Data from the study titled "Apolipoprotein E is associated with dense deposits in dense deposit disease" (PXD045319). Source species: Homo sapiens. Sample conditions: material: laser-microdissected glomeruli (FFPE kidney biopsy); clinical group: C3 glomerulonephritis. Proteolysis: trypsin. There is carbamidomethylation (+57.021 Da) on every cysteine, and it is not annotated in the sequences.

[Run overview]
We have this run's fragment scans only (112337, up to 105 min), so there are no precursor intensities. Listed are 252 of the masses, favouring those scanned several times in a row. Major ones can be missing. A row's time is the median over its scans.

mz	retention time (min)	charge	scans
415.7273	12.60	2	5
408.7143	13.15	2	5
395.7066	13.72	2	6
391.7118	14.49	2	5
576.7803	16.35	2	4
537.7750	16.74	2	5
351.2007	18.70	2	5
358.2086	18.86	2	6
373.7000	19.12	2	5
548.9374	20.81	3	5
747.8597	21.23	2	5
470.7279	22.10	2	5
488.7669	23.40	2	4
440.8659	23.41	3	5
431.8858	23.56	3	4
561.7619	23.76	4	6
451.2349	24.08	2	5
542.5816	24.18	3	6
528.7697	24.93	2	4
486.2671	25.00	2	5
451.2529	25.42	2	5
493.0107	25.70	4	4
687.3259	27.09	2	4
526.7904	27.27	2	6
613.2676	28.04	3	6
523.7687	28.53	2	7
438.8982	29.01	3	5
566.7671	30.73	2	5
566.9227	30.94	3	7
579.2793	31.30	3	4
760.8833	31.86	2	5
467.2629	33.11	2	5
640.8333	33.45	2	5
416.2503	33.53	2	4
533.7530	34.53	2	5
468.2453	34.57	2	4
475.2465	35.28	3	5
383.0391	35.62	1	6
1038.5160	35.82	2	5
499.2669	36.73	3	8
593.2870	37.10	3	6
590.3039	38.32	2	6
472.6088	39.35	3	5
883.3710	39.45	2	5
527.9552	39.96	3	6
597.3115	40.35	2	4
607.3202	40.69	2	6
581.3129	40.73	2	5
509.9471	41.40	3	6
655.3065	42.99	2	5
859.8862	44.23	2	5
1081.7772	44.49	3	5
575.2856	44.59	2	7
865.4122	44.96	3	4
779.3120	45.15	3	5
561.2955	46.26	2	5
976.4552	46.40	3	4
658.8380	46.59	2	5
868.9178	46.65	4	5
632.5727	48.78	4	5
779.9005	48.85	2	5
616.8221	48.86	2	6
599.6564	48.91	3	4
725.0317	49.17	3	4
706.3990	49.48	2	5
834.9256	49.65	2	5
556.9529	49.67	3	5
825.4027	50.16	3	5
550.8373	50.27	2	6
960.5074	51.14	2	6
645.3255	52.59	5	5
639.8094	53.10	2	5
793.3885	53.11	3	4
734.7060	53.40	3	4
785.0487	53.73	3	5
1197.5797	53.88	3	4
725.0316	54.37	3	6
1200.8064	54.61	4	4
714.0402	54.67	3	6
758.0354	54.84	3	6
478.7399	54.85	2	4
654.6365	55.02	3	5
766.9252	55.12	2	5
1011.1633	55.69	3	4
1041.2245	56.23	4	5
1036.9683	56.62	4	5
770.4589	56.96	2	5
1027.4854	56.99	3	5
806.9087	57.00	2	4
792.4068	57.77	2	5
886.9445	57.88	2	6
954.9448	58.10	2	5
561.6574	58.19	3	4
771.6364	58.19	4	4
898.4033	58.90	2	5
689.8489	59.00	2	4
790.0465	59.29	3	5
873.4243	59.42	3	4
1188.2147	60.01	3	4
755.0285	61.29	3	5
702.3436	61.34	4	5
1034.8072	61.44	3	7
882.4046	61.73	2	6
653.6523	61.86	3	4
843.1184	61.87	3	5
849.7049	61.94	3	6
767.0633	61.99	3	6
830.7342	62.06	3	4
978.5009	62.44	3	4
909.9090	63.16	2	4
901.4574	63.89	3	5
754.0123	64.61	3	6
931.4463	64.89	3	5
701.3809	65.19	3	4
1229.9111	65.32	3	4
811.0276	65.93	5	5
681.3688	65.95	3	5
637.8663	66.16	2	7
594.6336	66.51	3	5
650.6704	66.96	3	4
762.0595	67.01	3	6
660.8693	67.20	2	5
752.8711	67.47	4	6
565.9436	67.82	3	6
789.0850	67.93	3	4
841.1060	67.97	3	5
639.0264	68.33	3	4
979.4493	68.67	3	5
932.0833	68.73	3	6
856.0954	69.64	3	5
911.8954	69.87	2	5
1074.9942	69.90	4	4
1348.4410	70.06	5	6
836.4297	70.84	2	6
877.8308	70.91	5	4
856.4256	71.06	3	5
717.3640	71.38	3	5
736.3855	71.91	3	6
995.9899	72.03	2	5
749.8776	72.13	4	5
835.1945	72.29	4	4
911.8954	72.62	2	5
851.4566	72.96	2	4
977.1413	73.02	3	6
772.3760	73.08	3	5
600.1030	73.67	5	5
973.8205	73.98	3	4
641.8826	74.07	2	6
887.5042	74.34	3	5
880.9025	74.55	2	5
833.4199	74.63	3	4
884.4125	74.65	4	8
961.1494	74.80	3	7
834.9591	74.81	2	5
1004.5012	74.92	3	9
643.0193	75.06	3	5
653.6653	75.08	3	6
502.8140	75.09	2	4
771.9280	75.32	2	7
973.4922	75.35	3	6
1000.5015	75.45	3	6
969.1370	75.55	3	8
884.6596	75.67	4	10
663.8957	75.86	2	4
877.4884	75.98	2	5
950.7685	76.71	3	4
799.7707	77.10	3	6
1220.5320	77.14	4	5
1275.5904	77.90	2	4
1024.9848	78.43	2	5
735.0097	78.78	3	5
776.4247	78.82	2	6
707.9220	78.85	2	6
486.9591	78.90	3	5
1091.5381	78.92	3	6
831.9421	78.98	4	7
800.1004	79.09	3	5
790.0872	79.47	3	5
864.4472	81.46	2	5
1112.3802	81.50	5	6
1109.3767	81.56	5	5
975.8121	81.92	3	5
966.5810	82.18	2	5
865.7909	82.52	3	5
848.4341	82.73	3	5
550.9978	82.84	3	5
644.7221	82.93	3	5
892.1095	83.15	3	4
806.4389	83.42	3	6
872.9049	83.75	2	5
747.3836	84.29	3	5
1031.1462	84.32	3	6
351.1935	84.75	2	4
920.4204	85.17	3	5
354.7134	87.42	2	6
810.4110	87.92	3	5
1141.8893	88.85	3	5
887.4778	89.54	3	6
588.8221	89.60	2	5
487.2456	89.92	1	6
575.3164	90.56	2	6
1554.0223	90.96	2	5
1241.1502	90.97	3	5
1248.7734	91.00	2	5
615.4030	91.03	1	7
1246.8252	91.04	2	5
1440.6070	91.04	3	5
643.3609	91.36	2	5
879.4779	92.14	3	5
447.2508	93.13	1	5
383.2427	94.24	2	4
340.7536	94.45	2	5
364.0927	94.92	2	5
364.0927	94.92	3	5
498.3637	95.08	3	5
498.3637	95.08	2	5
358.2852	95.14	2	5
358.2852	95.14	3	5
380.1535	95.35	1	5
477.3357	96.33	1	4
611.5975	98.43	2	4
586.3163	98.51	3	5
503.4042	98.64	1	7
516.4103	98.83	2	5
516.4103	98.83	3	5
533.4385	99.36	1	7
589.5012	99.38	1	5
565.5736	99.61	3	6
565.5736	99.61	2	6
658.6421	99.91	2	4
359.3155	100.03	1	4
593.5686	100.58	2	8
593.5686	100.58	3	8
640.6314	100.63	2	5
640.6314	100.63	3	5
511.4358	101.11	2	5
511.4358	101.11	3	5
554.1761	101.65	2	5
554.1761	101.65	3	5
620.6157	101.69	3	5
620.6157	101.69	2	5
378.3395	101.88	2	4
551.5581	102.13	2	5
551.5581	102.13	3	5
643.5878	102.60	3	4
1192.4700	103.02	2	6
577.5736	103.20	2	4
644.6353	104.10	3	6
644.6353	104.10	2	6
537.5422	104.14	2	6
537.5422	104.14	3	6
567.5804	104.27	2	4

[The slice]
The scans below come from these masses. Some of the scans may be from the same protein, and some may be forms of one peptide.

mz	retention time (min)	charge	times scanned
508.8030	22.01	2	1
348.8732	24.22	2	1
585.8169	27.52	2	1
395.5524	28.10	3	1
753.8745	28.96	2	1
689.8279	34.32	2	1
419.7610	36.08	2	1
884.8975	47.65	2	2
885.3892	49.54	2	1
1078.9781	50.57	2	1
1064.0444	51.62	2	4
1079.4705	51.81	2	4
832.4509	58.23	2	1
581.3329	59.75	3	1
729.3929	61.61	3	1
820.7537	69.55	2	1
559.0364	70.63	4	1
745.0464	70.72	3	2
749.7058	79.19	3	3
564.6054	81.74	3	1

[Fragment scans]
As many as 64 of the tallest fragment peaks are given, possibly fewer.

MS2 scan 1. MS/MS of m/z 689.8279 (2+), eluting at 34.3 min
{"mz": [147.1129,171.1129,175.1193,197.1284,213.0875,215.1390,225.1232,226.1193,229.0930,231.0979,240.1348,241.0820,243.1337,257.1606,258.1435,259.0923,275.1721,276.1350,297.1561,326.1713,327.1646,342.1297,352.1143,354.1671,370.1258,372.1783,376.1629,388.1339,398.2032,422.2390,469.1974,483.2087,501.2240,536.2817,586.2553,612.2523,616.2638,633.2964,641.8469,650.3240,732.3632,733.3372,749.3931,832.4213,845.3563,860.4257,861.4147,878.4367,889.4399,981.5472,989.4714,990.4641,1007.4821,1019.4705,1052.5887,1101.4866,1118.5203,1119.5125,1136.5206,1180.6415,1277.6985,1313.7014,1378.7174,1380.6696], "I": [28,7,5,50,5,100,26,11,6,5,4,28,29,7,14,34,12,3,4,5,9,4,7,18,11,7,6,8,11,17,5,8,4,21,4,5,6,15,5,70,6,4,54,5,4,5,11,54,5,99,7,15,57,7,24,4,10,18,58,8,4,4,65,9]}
Marked peaks: 147.1129 = y1 | 215.1390 = a2 | 225.1232 = b2-H2O | 229.0930 = internal NN | 231.0979 = internal EE-CO | 241.0820 = internal EE-H2O | 243.1337 = b2 | 257.1606 = y2-H2O | 258.1435 = y2-NH3 | 259.0923 = internal EE | 275.1721 = y2 | 276.1350 = internal FQ | 354.1671 = b3-H2O | 370.1258 = internal EEE-H2O | 372.1783 = b3 | 376.1629 = internal NNF | 388.1339 = internal EEE | 422.2390 = y3 | 483.2087 = b4-H2O | 501.2240 = b4 | 536.2817 = y4 | 612.2523 = b5-H2O | 633.2964 = y5-NH3 | 650.3240 = y5 | 732.3632 = y6-NH3 | 749.3931 = y6 | 860.4257 = y7-H2O | 861.4147 = y7-NH3 | 878.4367 = y7 | 989.4714 = y8-H2O | 1007.4821 = y8 | 1118.5203 = y9-H2O | 1136.5206 = y9
Proposed sequence: ELEEEVNNFQK
Probability correct: 0.99
From: Septin-11 (SEPTIN11, Q9NVA2)

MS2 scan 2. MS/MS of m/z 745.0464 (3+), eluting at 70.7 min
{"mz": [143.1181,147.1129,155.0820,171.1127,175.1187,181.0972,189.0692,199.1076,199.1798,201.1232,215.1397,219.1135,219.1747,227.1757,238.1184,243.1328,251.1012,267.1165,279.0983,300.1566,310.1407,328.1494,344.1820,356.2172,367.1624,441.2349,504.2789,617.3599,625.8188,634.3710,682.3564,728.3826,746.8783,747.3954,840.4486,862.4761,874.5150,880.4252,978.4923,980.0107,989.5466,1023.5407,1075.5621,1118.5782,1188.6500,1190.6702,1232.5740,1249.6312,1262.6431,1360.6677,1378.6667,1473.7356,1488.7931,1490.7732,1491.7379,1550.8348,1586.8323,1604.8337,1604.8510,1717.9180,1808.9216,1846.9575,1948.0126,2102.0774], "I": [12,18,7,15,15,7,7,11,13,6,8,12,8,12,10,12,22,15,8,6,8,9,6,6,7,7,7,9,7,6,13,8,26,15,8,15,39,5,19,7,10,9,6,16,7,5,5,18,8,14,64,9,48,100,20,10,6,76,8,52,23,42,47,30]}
Marked peaks: 147.1129 = y1 | 155.0820 = internal GP | 171.1127 = internal PT-CO | 181.0972 = internal PT-H2O | 189.0692 = b2 | 199.1076 = internal PT | 199.1798 = internal LL-CO | 215.1397 = internal EL-CO | 227.1757 = internal LL | 243.1328 = internal EL | 310.1407 = internal PTE-H2O | 328.1494 = internal PTE | 344.1820 = internal TEL | 356.2172 = internal ELL | 441.2349 = internal PTEL | 682.3564 = y17^3+ | 874.5150 = y7 | 989.5466 = y8 | 1118.5782 = y9 | 1249.6312 = y10 | 1360.6677 = y11-H2O | 1378.6667 = y11 | 1473.7356 = y12-H2O | 1491.7379 = y12 | 1586.8323 = y13-H2O | 1604.8337 = y13 | 1717.9180 = y14 | 1846.9575 = y15 | 1948.0126 = y16 | 2102.0774 = y18
Proposed sequence: MGPTELLIEMEDWK(me)GDKVK
Probability correct: 0.40
Other possibilities: MGPTELLIEMEDWKGDK(me)VK, probability 0.40
From: Fibrinogen beta chain (FGB, P02675), if the peptide is right

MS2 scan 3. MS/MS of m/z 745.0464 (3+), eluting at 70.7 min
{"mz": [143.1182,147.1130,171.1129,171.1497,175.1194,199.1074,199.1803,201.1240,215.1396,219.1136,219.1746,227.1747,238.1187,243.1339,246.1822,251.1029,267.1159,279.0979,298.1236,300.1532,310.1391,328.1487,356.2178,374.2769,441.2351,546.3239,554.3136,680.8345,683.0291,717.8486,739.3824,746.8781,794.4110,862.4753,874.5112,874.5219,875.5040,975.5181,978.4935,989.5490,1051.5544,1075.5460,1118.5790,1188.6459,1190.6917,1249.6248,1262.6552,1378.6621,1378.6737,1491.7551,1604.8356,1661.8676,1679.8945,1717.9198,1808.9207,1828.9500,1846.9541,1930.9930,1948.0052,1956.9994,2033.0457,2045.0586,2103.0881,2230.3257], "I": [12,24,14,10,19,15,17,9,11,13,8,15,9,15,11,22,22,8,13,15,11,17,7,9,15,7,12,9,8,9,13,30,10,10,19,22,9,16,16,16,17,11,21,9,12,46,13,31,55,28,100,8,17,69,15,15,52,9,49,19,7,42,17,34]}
Marked peaks: 147.1130 = y1 | 171.1129 = internal PT-CO | 199.1074 = internal PT | 199.1803 = internal LL-CO | 215.1396 = internal EL-CO | 227.1747 = internal LL | 243.1339 = internal EL | 246.1822 = y2 | 310.1391 = internal PTE-H2O | 328.1487 = internal PTE | 356.2178 = internal ELL | 374.2769 = y3 | 441.2351 = internal PTEL | 546.3239 = y5 | 680.8345 = y11-H2O^2+ | 739.3824 = precursor-NH3^3+ | 794.4110 = y13-NH3^2+ | 874.5112 = y7 | 989.5490 = y8 | 1051.5544 = y18^2+ | 1118.5790 = y9 | 1249.6248 = y10 | 1378.6621 = y11 | 1491.7551 = y12 | 1604.8356 = y13 | 1717.9198 = y14 | 1828.9500 = y15-H2O | 1846.9541 = y15 | 1930.9930 = y16-NH3 | 1948.0052 = y16 | 2045.0586 = y17
Proposed sequence: MGPTELLIEMEDWK(me)GDKVK
Probability correct: 0.85
From: Fibrinogen beta chain (FGB, P02675)

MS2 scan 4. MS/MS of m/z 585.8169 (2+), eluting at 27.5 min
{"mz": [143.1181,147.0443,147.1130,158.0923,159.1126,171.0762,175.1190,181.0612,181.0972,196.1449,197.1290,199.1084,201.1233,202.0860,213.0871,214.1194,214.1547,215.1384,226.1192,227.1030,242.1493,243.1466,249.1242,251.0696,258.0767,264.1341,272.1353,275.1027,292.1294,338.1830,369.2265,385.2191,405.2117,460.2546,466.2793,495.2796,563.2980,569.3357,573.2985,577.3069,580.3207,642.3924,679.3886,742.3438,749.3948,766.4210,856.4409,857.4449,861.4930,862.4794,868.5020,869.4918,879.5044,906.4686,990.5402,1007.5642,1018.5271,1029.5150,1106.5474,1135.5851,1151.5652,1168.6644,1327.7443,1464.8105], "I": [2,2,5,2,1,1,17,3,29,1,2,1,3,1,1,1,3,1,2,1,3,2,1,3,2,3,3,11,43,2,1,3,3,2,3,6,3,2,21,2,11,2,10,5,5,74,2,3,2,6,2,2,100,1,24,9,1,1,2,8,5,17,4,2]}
Marked peaks: 158.0923 = y1-NH3 | 175.1190 = y1 | 201.1233 = internal IS | 214.1194 = internal VN | 214.1547 = internal QI-CO | 242.1493 = internal QI | 243.1466 = internal NK | 264.1341 = a2 | 275.1027 = b2-NH3 | 292.1294 = b2 | 338.1830 = y2 | 405.2117 = b3 | 466.2793 = y3 | 495.2796 = y8-H2O^2+ | 563.2980 = y4-NH3 | 573.2985 = b5-H2O | 577.3069 = precursor-NH3^2+ | 580.3207 = y4 | 679.3886 = y5 | 749.3948 = y6-NH3 | 766.4210 = y6 | 861.4930 = y7-H2O | 862.4794 = y7-NH3 | 879.5044 = y7 | 990.5402 = y8-NH3 | 1007.5642 = y8
Proposed sequence: YQISVNKYR
Probability correct: 0.99
From: Fibrinogen beta chain (FGB, P02675)

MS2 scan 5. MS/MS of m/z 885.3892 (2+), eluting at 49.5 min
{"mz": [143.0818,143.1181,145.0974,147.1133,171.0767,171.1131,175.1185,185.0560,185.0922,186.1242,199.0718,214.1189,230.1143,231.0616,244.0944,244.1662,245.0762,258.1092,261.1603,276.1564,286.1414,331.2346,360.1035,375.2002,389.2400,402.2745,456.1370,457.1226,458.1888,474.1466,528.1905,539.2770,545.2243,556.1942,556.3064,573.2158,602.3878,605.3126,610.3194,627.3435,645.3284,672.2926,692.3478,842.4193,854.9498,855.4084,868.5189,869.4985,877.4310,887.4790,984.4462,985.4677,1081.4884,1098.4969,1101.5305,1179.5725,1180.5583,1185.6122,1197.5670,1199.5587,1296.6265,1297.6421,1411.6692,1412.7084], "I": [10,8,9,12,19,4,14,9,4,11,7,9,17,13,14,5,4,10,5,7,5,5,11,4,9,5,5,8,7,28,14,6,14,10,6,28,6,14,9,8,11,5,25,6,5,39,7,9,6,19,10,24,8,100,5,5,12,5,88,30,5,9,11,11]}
Marked peaks: 147.1133 = y1 | 186.1242 = internal NV-CO | 214.1189 = internal NV | 231.0616 = b2 | 244.0944 = internal EN | 245.0762 = internal N(deam)E | 276.1564 = y2 | 360.1035 = b3 | 389.2400 = y3 | 456.1370 = b4-H2O | 457.1226 = b4-NH3 | 458.1888 = internal N(deam)ENV | 474.1466 = b4 | 545.2243 = a5 | 556.1942 = b5-NH3 | 573.2158 = b5 | 605.3126 = y5 | 672.2926 = b6 | 692.3478 = y6 | 855.4084 = y7 | 984.4462 = y8 | 1098.4969 = y9 | 1197.5670 = y10 | 1296.6265 = y11
Proposed sequence: DN(deam)ENVVNEYSSELEK
Probability correct: 0.98
From: Fibrinogen beta chain (FGB, P02675)

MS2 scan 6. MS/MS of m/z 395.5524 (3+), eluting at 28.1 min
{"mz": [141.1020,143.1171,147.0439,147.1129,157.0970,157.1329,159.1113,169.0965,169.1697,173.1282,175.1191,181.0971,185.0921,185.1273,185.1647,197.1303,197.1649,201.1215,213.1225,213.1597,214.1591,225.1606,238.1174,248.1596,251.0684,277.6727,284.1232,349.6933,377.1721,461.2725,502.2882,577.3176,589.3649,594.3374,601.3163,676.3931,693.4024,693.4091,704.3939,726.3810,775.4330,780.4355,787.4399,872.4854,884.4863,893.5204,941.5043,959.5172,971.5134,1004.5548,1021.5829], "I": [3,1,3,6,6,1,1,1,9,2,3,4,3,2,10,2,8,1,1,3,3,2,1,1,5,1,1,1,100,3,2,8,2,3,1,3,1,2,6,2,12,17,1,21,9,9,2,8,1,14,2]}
Against scan 4, this peptide measures about 14.02 Da heavier. Recurring here: that scan's y1. Shifted by that mass: that scan's y4 to 594.3374, y5 to 693.4024, y6 to 780.4355, y7 to 893.5204, y8 to 1021.5829.
Marked peaks: 175.1191 = y1 | 502.2882 = y8-H2O^2+ | 594.3374 = y4 | 693.4024 = y5 | 780.4355 = y6 | 893.5204 = y7 | 1004.5548 = y8-NH3 | 1021.5829 = y8
Proposed sequence: YQISVNK(me)YR
Probability correct: 0.85
From: Fibrinogen beta chain (FGB, P02675)

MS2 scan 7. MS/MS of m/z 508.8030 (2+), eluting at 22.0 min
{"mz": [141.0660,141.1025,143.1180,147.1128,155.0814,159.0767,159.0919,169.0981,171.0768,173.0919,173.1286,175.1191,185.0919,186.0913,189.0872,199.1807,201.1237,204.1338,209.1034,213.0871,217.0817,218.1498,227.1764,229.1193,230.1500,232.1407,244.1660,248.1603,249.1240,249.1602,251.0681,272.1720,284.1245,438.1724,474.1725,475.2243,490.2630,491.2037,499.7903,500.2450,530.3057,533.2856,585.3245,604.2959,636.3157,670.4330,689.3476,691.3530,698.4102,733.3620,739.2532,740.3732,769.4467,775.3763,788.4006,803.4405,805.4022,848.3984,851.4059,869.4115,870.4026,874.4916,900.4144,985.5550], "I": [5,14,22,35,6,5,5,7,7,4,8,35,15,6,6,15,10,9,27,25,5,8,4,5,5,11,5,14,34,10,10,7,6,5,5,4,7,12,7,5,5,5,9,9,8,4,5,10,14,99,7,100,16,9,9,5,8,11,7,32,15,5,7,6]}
Marked peaks: 147.1128 = y1 | 230.1500 = y2-H2O | 248.1603 = y2 | 585.3245 = b5 | 698.4102 = b6 | 769.4467 = b7 | 874.4916 = y8
Proposed sequence: K(me)ALEELATK
Probability correct: 0.40
From: Tubulin polymerization-promoting protein family member 3 (TPPP3, Q9BW30), if the peptide is right

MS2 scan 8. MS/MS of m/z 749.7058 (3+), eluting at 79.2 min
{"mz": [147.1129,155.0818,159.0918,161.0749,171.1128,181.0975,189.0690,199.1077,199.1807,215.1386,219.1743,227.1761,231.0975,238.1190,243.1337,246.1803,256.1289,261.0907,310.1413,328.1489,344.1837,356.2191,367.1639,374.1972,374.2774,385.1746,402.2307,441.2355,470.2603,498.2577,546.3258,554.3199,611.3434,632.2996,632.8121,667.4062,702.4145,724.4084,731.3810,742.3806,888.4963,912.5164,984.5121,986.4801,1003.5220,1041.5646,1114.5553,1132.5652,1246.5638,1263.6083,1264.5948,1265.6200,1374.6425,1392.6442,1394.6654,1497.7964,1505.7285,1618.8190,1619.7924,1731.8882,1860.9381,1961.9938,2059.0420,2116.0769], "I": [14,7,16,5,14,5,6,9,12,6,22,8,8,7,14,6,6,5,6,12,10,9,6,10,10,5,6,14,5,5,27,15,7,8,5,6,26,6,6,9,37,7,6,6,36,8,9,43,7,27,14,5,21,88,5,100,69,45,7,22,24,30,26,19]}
Compared with scan 3, the neutral mass is about 13.98 Da heavier. Shared peaks include that scan's y1, y2, y3 and y5. Moved by the same mass: scan 3's y7 to 888.4963, y8 to 1003.5220, y9 to 1132.5652, y10 to 1263.6083, y11 to 1392.6442.
Marked peaks: 147.1129 = y1 | 155.0818 = internal GP | 159.0918 = immonium W | 161.0749 = a2 | 171.1128 = internal PT-CO | 181.0975 = internal PT-H2O | 189.0690 = b2 | 199.1077 = internal PT | 199.1807 = internal LL-CO | 215.1386 = internal EL-CO | 227.1761 = internal LL | 231.0975 = internal TE | 238.1190 = internal GPT-H2O | 243.1337 = internal EL | 246.1803 = y2 | 256.1289 = internal GPT | 261.0907 = internal EM | 310.1413 = internal PTE-H2O | 328.1489 = internal PTE | 344.1837 = internal TEL | 356.2191 = internal ELL | 374.2774 = y3 | 385.1746 = internal GPTE | 441.2355 = internal PTEL | 546.3258 = y5 | 554.3199 = internal PTELL | 632.2996 = y10^2+ | 667.4062 = internal PTELLI | 702.4145 = y6 | 742.3806 = b7 | 888.4963 = y7 | 984.5121 = b9 | 1003.5220 = y8 | 1114.5553 = y9-H2O | 1132.5652 = y9 | 1246.5638 = y10-NH3 | 1263.6083 = y10 | 1374.6425 = y11-H2O | 1392.6442 = y11 | 1505.7285 = y12 | 1618.8190 = y13 | 1731.8882 = y14 | 1860.9381 = y15 | 1961.9938 = y16 | 2059.0420 = y17 | 2116.0769 = y18
Proposed sequence: MGPTELLIEMEDWK(fo)GDKVK
Probability correct: 0.90
From: Fibrinogen beta chain (FGB, P02675)

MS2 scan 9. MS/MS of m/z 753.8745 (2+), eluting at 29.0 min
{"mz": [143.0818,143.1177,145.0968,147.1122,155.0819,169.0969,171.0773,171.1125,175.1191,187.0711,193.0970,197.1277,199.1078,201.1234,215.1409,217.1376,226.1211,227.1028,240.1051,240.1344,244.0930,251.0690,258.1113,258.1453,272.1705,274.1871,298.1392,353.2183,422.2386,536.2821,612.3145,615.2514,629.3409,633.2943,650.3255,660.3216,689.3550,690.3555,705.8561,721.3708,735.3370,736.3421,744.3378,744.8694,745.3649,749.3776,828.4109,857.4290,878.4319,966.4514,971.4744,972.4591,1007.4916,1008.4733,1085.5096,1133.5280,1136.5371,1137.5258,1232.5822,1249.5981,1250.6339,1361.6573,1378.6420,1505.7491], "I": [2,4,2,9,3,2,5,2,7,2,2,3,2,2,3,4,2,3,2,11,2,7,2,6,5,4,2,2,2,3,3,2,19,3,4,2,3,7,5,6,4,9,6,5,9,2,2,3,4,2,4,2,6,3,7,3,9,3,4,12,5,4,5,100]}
Compared with scan 1, the neutral mass is about 128.09 Da heavier. The peaks in common include scan 1's y1, y3, y4, y5, y7, y8 and y9.
Marked peaks: 147.1122 = y1 | 240.1344 = b2-H2O | 258.1453 = b2 | 353.2183 = b3-H2O | 422.2386 = y3 | 536.2821 = y4 | 633.2943 = y5-NH3 | 650.3255 = y5 | 744.8694 = precursor-H2O^2+ | 745.3649 = precursor-NH3^2+ | 857.4290 = b7 | 878.4319 = y7 | 971.4744 = b8 | 1007.4916 = y8 | 1085.5096 = b9 | 1136.5371 = y9 | 1232.5822 = b10 | 1249.5981 = y10 | 1378.6420 = y11
Proposed sequence: KELEEEVNNFQK
Probability correct: 0.99
From: Septin-11 (SEPTIN11, Q9NVA2)

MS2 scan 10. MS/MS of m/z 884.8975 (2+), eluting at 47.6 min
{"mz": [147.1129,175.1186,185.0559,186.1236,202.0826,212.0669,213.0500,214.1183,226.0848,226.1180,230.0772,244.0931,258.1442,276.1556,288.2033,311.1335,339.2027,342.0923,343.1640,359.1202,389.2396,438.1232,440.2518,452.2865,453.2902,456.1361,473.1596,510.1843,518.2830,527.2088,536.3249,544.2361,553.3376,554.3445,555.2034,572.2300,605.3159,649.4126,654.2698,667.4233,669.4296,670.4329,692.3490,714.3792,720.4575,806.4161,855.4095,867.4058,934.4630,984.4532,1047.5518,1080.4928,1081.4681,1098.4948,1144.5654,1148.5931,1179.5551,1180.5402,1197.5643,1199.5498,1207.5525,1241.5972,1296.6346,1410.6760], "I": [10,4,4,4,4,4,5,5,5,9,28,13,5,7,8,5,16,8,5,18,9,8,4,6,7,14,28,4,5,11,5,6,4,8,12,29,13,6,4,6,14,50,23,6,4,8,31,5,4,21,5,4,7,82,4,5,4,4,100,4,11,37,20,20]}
Compared with scan 5, the neutral mass is about 0.98 Da lighter. Shared peaks include that scan's y3, y5, y6, y7, y8, y9, y10 and y11. Moved by the same mass: scan 5's b2 to 230.0772, b3 to 359.1202, b4 to 473.1596, b5 to 572.2300.
Marked peaks: 147.1129 = y1 | 186.1236 = internal NV-CO | 202.0826 = a2 | 212.0669 = b2-H2O | 213.0500 = b2-NH3 | 214.1183 = internal NV | 230.0772 = b2 | 244.0931 = internal NE | 258.1442 = y2-H2O | 276.1556 = y2 | 342.0923 = b3-NH3 | 343.1640 = internal ENV | 359.1202 = b3 | 389.2396 = y3 | 456.1361 = b4-NH3 | 473.1596 = b4 | 518.2830 = y4 | 544.2361 = a5 | 555.2034 = b5-NH3 | 572.2300 = b5 | 605.3159 = y5 | 654.2698 = b6-NH3 | 692.3490 = y6 | 855.4095 = y7 | 984.4532 = y8 | 1080.4928 = y9-H2O | 1081.4681 = y9-NH3 | 1098.4948 = y9 | 1179.5551 = y10-H2O | 1180.5402 = y10-NH3 | 1197.5643 = y10 | 1296.6346 = y11 | 1410.6760 = y12
Proposed sequence: DNENVVNEYSSELEK
Probability correct: 0.99
From: Fibrinogen beta chain (FGB, P02675)

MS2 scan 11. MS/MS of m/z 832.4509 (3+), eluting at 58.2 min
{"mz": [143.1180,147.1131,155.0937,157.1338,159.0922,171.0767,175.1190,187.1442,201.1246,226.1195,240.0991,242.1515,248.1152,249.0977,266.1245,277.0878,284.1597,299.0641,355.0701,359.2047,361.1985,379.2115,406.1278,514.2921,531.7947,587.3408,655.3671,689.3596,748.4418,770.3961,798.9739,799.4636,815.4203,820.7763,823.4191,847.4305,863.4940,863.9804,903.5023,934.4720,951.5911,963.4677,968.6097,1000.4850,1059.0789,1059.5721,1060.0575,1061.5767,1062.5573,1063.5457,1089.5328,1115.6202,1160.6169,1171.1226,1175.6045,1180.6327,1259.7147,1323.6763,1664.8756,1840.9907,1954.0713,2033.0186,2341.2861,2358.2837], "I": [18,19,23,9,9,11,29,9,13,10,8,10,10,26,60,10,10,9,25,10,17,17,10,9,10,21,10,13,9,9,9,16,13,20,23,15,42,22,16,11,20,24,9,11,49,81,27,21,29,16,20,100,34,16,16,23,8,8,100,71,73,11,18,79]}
Marked peaks: 175.1190 = y1 | 201.1246 = internal TV | 242.1515 = internal QL | 248.1152 = b2-H2O | 249.0977 = b2-NH3 | 266.1245 = b2 | 361.1985 = b3-H2O | 379.2115 = b3 | 655.3671 = b5 | 748.4418 = y13^2+ | 770.3961 = b6 | 798.9739 = y14^2+ | 863.4940 = y15^2+ | 951.5911 = y8-NH3 | 968.6097 = y8 | 1000.4850 = b8 | 1059.0789 = y18^2+ | 1059.5721 = y18^2+ isotope | 1115.6202 = y19^2+ | 1171.1226 = y20-NH3^2+ | 1840.9907 = y16 | 1954.0713 = y17 | 2341.2861 = y20-NH3 | 2358.2837 = y20
Proposed sequence: HQLYIDETVNSNIPTNLRVLR
Probability correct: 0.99
From: Fibrinogen beta chain (FGB, P02675)

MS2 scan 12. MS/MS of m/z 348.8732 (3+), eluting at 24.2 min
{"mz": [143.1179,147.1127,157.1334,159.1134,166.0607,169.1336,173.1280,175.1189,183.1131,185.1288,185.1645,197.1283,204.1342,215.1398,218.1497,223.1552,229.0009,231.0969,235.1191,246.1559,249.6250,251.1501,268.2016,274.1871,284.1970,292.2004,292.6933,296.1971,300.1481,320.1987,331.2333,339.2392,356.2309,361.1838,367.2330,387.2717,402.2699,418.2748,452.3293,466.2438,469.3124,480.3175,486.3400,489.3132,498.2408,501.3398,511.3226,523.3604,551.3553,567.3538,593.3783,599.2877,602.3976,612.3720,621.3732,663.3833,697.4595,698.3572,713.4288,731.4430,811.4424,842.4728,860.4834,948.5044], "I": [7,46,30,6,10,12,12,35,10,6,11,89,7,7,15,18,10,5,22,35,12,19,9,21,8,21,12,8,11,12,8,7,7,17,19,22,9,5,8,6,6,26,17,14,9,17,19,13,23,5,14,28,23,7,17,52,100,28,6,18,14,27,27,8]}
Marked peaks: 157.1334 = a2 | 175.1189 = y1 | 185.1288 = b2 | 292.6933 = y5-H2O^2+ | 418.2748 = y3 | 489.3132 = y4 | 602.3976 = y5 | 713.4288 = y6-H2O | 731.4430 = y6 | 842.4728 = y7-H2O | 860.4834 = y7
Proposed sequence: ALEELATK(me)R
Probability correct: 0.90
From: Tubulin polymerization-promoting protein family member 3 (TPPP3, Q9BW30)

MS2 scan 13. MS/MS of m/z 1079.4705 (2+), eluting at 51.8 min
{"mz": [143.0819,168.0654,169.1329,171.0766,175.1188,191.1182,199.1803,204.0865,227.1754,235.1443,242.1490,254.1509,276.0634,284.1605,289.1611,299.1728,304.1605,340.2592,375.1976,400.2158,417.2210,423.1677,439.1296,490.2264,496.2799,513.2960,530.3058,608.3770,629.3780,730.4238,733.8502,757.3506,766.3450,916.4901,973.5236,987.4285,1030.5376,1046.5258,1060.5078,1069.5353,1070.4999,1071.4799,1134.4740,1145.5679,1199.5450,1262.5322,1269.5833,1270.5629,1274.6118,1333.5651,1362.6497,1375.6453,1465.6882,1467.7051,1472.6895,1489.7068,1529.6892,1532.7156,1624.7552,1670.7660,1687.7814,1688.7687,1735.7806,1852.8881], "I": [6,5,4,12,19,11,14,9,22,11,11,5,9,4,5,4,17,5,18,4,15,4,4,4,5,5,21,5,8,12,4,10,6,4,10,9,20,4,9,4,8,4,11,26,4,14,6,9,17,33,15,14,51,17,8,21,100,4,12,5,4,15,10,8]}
Marked peaks: 175.1188 = y1 | 235.1443 = a2 | 289.1611 = y2 | 417.2210 = y3 | 423.1677 = b3 | 439.1296 = internal YCD | 530.3058 = y4 | 629.3780 = y5 | 730.4238 = y6 | 916.4901 = y7 | 973.5236 = y8 | 1030.5376 = y9 | 1145.5679 = y10 | 1274.6118 = y11 | 1375.6453 = y12 | 1472.6895 = y13-NH3 | 1489.7068 = y13 | 1735.7806 = y15
Proposed sequence: VYCDMNTEN(deam)GGWTVIQNR
Probability correct: 0.99
From: Fibrinogen beta chain (FGB, P02675)

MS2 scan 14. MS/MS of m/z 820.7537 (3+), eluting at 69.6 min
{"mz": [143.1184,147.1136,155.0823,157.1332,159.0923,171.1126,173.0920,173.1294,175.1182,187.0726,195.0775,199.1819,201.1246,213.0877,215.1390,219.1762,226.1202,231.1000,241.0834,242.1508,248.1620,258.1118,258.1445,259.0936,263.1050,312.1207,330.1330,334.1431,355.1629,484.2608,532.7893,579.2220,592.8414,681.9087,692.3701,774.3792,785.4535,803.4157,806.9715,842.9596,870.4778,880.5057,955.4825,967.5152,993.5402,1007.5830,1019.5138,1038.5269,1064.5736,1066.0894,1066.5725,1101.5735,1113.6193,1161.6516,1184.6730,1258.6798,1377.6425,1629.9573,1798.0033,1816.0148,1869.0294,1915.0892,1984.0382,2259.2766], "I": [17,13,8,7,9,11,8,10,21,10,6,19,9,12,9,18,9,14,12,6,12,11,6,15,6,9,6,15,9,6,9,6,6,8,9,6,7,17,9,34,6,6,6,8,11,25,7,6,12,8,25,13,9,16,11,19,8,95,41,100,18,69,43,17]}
Marked peaks: 147.1136 = y1 | 231.1000 = a2 | 241.0834 = b2-H2O | 248.1620 = y2 | 258.1445 = internal GVT | 259.0936 = b2 | 312.1207 = b3-H2O | 330.1330 = b3 | 334.1431 = internal AFD | 592.8414 = y12^2+ | 785.4535 = y8 | 842.9596 = y16^2+ | 1101.5735 = y21^2+ | 1113.6193 = y11 | 1184.6730 = y12 | 1798.0033 = y17 | 1869.0294 = y18 | 1984.0382 = y19
Proposed sequence: EEAFDAICQLVAGK(me)EPANVGVTK
Probability correct: 0.75
Other possibilities: EEAFDAICQLVAGKE(me)PANVGVTK, probability 0.10
From: Tubulin polymerization-promoting protein family member 3 (TPPP3, Q9BW30)

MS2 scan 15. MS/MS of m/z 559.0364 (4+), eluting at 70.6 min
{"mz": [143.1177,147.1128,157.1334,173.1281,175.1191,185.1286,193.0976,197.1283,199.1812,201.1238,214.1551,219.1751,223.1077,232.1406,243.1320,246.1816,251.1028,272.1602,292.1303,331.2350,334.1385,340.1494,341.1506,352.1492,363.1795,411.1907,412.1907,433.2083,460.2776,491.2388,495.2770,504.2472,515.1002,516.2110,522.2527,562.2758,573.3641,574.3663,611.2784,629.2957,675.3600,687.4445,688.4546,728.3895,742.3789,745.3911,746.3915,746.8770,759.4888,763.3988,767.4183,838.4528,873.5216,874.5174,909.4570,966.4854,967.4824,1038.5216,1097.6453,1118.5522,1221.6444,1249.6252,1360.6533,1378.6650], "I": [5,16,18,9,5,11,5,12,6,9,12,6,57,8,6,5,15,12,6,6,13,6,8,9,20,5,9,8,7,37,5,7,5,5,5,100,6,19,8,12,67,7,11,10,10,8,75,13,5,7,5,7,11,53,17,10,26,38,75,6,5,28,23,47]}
Marked peaks: 147.1128 = y1 | 246.1816 = y2 | 495.2770 = y8^2+ | 516.2110 = b5 | 611.2784 = b6-H2O | 629.2957 = b6 | 742.3789 = b7 | 874.5174 = y7 | 966.4854 = b9-H2O | 1249.6252 = y10 | 1360.6533 = y11-H2O | 1378.6650 = y11
Proposed sequence: MGPTELLIEMEDWK(me)GDKVK
Probability correct: 0.40
Other possibilities: MGPTELLIEMEDWKGDK(me)VK, probability 0.40
From: Fibrinogen beta chain (FGB, P02675), if the peptide is right

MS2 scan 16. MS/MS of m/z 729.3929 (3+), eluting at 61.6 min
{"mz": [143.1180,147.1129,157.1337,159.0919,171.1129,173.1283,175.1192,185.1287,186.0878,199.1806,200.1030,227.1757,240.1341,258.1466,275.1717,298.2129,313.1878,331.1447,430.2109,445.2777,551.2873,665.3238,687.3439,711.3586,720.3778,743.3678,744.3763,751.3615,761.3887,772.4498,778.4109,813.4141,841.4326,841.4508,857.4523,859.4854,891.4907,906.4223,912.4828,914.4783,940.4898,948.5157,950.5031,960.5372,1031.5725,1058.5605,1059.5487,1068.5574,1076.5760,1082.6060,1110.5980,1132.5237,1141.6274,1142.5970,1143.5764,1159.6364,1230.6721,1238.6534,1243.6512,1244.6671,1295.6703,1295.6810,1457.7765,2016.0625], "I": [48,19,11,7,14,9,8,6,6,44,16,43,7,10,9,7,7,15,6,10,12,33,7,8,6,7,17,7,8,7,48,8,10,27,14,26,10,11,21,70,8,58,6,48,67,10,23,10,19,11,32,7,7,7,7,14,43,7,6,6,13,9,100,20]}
Marked peaks: 143.1180 = a2 | 147.1129 = y1 | 171.1129 = b2 | 186.0878 = internal QG | 199.1806 = internal II-CO | 227.1757 = internal II | 258.1466 = y2-NH3 | 275.1717 = y2 | 331.1447 = b3 | 430.2109 = b4 | 551.2873 = y4 | 665.3238 = y5 | 761.3887 = y6-NH3 | 778.4109 = y6 | 857.4523 = b8 | 891.4907 = y7 | 914.4783 = b9 | 948.5157 = y8 | 1058.5605 = y9-H2O | 1059.5487 = y9-NH3 | 1076.5760 = y9 | 1082.6060 = a11 | 1110.5980 = b11 | 1238.6534 = b12 | 1295.6810 = b13 | 2016.0625 = y18
Proposed sequence: AVCVLK(me)GDGPVQGIINFEQK
Probability correct: 0.75
Other possibilities: AVCVLKGD(me)GPVQGIINFEQK, probability 0.10
From: Superoxide dismutase [Cu-Zn] (SOD1, P00441)

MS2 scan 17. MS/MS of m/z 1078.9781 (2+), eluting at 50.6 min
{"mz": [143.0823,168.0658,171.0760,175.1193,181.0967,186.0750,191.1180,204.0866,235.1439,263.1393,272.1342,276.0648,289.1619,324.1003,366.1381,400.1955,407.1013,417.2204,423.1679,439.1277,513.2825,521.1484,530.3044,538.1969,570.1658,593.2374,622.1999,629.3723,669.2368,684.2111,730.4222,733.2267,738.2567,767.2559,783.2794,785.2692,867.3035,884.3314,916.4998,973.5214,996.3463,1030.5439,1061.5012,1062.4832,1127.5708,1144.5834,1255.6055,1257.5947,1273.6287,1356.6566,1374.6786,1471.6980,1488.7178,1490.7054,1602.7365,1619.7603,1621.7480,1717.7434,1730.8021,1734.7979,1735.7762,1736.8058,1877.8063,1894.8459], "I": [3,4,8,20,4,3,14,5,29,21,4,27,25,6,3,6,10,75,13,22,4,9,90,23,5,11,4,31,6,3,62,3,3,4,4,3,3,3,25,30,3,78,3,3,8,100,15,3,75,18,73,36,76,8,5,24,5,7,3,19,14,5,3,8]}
Against scan 13, this peptide measures about 0.98 Da lighter. Recurring here: scan 13's y2, y3, y4, y5, y6, y7, y8 and y9. Moved by the same mass: that scan's y10 to 1144.5834, y11 to 1273.6287, y12 to 1374.6786, y13 to 1488.7178, y15 to 1734.7979.
Marked peaks: 175.1193 = y1 | 235.1439 = a2 | 263.1393 = b2 | 272.1342 = y2-NH3 | 276.0648 = internal CD | 289.1619 = y2 | 324.1003 = internal YC | 400.1955 = y3-NH3 | 417.2204 = y3 | 423.1679 = b3 | 439.1277 = internal YCD | 513.2825 = y4-NH3 | 521.1484 = internal CDMN | 530.3044 = y4 | 538.1969 = b4 | 570.1658 = internal YCDM | 629.3723 = y5 | 669.2368 = b5 | 730.4222 = y6 | 783.2794 = b6 | 867.3035 = b7-NH3 | 884.3314 = b7 | 916.4998 = y7 | 973.5214 = y8 | 996.3463 = b8-NH3 | 1030.5439 = y9 | 1144.5834 = y10 | 1273.6287 = y11 | 1356.6566 = y12-H2O | 1374.6786 = y12 | 1471.6980 = y13-NH3 | 1488.7178 = y13 | 1602.7365 = y14-NH3 | 1619.7603 = y14 | 1734.7979 = y15 | 1877.8063 = y16-NH3
Proposed sequence: VYCDMNTENGGWTVIQNR
Probability correct: 0.99
From: Fibrinogen beta chain (FGB, P02675)

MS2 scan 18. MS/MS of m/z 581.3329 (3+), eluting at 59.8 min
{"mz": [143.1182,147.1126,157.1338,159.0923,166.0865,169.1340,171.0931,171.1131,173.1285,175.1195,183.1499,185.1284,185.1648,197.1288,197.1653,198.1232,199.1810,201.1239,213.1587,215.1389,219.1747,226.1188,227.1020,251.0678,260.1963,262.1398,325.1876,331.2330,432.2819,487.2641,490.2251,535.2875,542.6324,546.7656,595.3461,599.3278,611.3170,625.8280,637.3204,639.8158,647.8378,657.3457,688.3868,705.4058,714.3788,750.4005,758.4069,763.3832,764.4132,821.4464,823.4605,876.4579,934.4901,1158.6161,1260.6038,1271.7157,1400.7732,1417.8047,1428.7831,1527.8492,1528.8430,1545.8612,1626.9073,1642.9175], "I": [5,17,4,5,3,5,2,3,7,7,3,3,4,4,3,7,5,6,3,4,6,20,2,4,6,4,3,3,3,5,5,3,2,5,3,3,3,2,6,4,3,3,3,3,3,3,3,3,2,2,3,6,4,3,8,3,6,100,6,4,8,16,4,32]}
Marked peaks: 147.1126 = y1 | 157.1338 = internal AL-CO | 169.1340 = a2 | 185.1284 = internal AL | 185.1648 = internal LV-CO | 197.1288 = b2 | 198.1232 = internal PQ-CO | 213.1587 = internal LV | 226.1188 = internal PQ | 227.1020 = internal PE | 260.1963 = y2 | 325.1876 = b3 | 331.2330 = y3 | 432.2819 = y4 | 595.3461 = y5 | 611.3170 = internal PERLD | 1400.7732 = y12-NH3 | 1417.8047 = y12 | 1527.8492 = y13-H2O | 1528.8430 = y13-NH3 | 1545.8612 = y13 | 1642.9175 = y14
Proposed sequence: VPQPERLDLVYTALK
Probability correct: 0.99
From: Rho family-interacting cell polarization regulator 1 (RIPOR1, Q6ZS17)

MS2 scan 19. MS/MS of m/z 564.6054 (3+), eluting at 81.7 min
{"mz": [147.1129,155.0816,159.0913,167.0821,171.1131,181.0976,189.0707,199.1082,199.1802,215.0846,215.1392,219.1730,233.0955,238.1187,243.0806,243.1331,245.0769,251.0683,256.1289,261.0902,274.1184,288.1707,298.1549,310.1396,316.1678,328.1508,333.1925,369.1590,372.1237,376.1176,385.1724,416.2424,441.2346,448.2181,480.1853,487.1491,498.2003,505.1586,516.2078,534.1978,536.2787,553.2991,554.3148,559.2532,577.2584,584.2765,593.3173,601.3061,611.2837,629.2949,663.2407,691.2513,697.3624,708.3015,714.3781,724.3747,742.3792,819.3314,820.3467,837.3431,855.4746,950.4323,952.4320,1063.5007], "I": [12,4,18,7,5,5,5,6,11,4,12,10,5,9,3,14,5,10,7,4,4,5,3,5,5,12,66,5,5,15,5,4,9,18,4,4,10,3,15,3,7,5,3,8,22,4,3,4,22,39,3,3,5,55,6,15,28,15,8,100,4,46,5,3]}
Against scan 3, this peptide measures about 541.32 Da lighter. Recurring here: that scan's y1. Shifted by that mass: that scan's y7 to 333.1925 (y2 here), y8 to 448.2181 (y3 here), y9 to 577.2584 (y4 here), y10 to 708.3015 (y5 here), y11 to 837.3431 (y6 here).
Marked peaks: 147.1129 = y1 | 155.0816 = internal GP | 159.0913 = immonium W | 171.1131 = internal PT-CO | 181.0976 = internal PT-H2O | 189.0707 = b2 | 199.1082 = internal PT | 215.1392 = internal EL-CO | 233.0955 = internal EM-CO | 238.1187 = internal GPT-H2O | 243.0806 = internal EM-H2O | 243.1331 = internal EL | 245.0769 = internal ED | 256.1289 = internal GPT | 261.0902 = internal EM | 310.1396 = internal PTE-H2O | 316.1678 = y2-NH3 | 328.1508 = internal PTE | 333.1925 = y2 | 369.1590 = b4-H2O | 376.1176 = internal MED | 385.1724 = internal GPTE | 441.2346 = internal PTEL | 448.2181 = y3 | 498.2003 = b5-H2O | 505.1586 = internal EMED | 516.2078 = b5 | 554.3148 = internal PTELL | 559.2532 = y4-H2O | 577.2584 = y4 | 611.2837 = b6-H2O | 629.2949 = b6 | 708.3015 = y5 | 724.3747 = b7-H2O | 742.3792 = b7 | 819.3314 = y6-H2O | 837.3431 = y6 | 855.4746 = b8 | 950.4323 = y7 | 1063.5007 = y8
Proposed sequence: MGPTELLIEMEDWK
Probability correct: 0.99
From: Fibrinogen beta chain (FGB, P02675)

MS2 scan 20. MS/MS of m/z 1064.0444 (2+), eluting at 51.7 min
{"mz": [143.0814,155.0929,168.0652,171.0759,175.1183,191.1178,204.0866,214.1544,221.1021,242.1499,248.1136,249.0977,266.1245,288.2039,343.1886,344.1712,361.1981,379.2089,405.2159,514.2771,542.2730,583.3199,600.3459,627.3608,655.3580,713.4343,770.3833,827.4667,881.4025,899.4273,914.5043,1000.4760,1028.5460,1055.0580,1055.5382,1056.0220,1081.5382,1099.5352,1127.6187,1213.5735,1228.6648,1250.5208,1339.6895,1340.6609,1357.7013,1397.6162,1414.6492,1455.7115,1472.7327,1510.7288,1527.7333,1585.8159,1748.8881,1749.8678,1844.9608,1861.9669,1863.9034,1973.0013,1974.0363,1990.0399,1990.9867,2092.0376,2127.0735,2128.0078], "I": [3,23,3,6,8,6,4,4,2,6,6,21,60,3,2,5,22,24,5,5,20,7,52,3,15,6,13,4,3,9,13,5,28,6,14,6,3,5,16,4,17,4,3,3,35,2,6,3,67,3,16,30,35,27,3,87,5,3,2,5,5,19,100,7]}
Compared with scan 11, this peptide measures about 368.26 Da lighter. Shared peaks include that scan's b2, b3, b5, b6, b8 and y1. Moved by the same mass: that scan's y8 to 600.3459 (y5 here), y16 to 1472.7327 (y13 here), y17 to 1585.8159 (y14 here), y20 to 1990.0399 (y17 here).
Marked peaks: 175.1183 = y1 | 214.1544 = internal QL-CO | 242.1499 = internal QL | 248.1136 = b2-H2O | 249.0977 = b2-NH3 | 266.1245 = b2 | 288.2039 = y2 | 361.1981 = b3-H2O | 379.2089 = b3 | 405.2159 = internal QLY | 514.2771 = a4 | 542.2730 = b4 | 583.3199 = y5-NH3 | 600.3459 = y5 | 627.3608 = a5 | 655.3580 = b5 | 713.4343 = y6 | 770.3833 = b6 | 827.4667 = y7 | 881.4025 = b7-H2O | 899.4273 = b7 | 914.5043 = y8 | 1000.4760 = b8 | 1028.5460 = y9 | 1055.5382 = precursor-NH3^2+ | 1081.5382 = b9-H2O | 1099.5352 = b9 | 1127.6187 = y10 | 1213.5735 = b10 | 1228.6648 = y11 | 1339.6895 = y12-H2O | 1340.6609 = y12-NH3 | 1357.7013 = y12 | 1397.6162 = b12-NH3 | 1414.6492 = b12 | 1455.7115 = y13-NH3 | 1472.7327 = y13 | 1510.7288 = b13-NH3 | 1527.7333 = b13 | 1585.8159 = y14 | 1748.8881 = y15 | 1844.9608 = y16-NH3 | 1861.9669 = y16 | 1973.0013 = y17-NH3 | 1990.0399 = y17 | 2127.0735 = precursor
Proposed sequence: HQLYIDETVNSNIPTNLR
Probability correct: 0.99
From: Fibrinogen beta chain (FGB, P02675)

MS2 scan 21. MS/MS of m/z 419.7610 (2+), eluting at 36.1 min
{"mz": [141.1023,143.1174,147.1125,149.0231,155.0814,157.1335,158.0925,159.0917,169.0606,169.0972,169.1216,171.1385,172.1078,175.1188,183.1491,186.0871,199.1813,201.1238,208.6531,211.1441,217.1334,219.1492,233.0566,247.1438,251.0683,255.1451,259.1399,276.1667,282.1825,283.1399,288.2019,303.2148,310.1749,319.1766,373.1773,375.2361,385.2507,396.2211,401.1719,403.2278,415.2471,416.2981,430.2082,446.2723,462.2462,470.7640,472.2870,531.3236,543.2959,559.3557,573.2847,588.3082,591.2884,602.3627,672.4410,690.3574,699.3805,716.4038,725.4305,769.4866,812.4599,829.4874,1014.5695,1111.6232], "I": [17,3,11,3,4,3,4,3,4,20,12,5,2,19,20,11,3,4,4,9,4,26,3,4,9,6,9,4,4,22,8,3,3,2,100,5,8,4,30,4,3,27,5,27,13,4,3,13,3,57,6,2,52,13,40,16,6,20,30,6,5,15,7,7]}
Marked peaks: 158.0925 = y1-NH3 | 175.1188 = y1 | 183.1491 = a2 | 211.1441 = b2 | 276.1667 = b5^2+ | 288.2019 = y2 | 403.2278 = y3 | 531.3236 = y4 | 725.4305 = y6
Proposed sequence: LPPKDLR
Probability correct: 0.90
From: Probable ATP-dependent RNA helicase DDX6 (DDX6, P26196)
Probably mixed in: FPGQLNADLRK, 3+, precursor 420.23. Ions: 147.1125 = y1 | 303.2148 = y2 | 416.2981 = y3 | 430.2082 = b4 | 543.2959 = b5 | 602.3627 = y5 | 716.4038 = y6 | 829.4874 = y7 | 1014.5695 = y9 | 1111.6232 = y10

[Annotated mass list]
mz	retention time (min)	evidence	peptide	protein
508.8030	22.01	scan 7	K(me)ALEELATK (only a guess)	TPPP3, if the peptide is right
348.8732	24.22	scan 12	ALEELATK(me)R	TPPP3
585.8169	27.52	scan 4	YQISVNKYR	FGB
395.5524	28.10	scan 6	YQISVNK(me)YR	FGB
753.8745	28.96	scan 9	KELEEEVNNFQK	SEPTIN11
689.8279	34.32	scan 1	ELEEEVNNFQK	SEPTIN11
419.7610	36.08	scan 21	LPPKDLR	DDX6
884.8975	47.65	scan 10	DNENVVNEYSSELEK	FGB
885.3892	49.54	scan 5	DN(deam)ENVVNEYSSELEK	FGB
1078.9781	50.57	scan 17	VYCDMNTENGGWTVIQNR	FGB
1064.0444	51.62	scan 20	HQLYIDETVNSNIPTNLR	FGB
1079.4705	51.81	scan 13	VYCDMNTEN(deam)GGWTVIQNR	FGB
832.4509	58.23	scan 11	HQLYIDETVNSNIPTNLRVLR	FGB
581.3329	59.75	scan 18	VPQPERLDLVYTALK	RIPOR1
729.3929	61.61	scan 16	AVCVLK(me)GDGPVQGIINFEQK (site uncertain)	SOD1
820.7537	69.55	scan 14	EEAFDAICQLVAGK(me)EPANVGVTK (site uncertain)	TPPP3
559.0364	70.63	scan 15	MGPTELLIEMEDWK(me)GDKVK (only a guess)	FGB, if the peptide is right
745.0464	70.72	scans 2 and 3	MGPTELLIEMEDWK(me)GDKVK	FGB
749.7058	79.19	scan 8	MGPTELLIEMEDWK(fo)GDKVK	FGB
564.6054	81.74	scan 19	MGPTELLIEMEDWK	FGB

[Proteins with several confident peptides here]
- Scans 1 and 9: 2 peptides of Septin-11 (SEPTIN11, Q9NVA2). These scans cover residues 386-397 of its 429 residues.
- Scans 3, 4, 5, 6, 8, 10, 11, 13, 17, 19 and 20: 7 peptides of Fibrinogen beta chain (FGB, P02675). These scans cover residues 164-199, 268-285, 335-353 and 368-376 of its 491 residues. Scans 2 and 15 may belong here too.
- Scans 12 and 14: 2 peptides of Tubulin polymerization-promoting protein family member 3 (TPPP3, Q9BW30). These scans cover residues 78-86 and 93-115 of its 176 residues. Scan 7 may belong here too.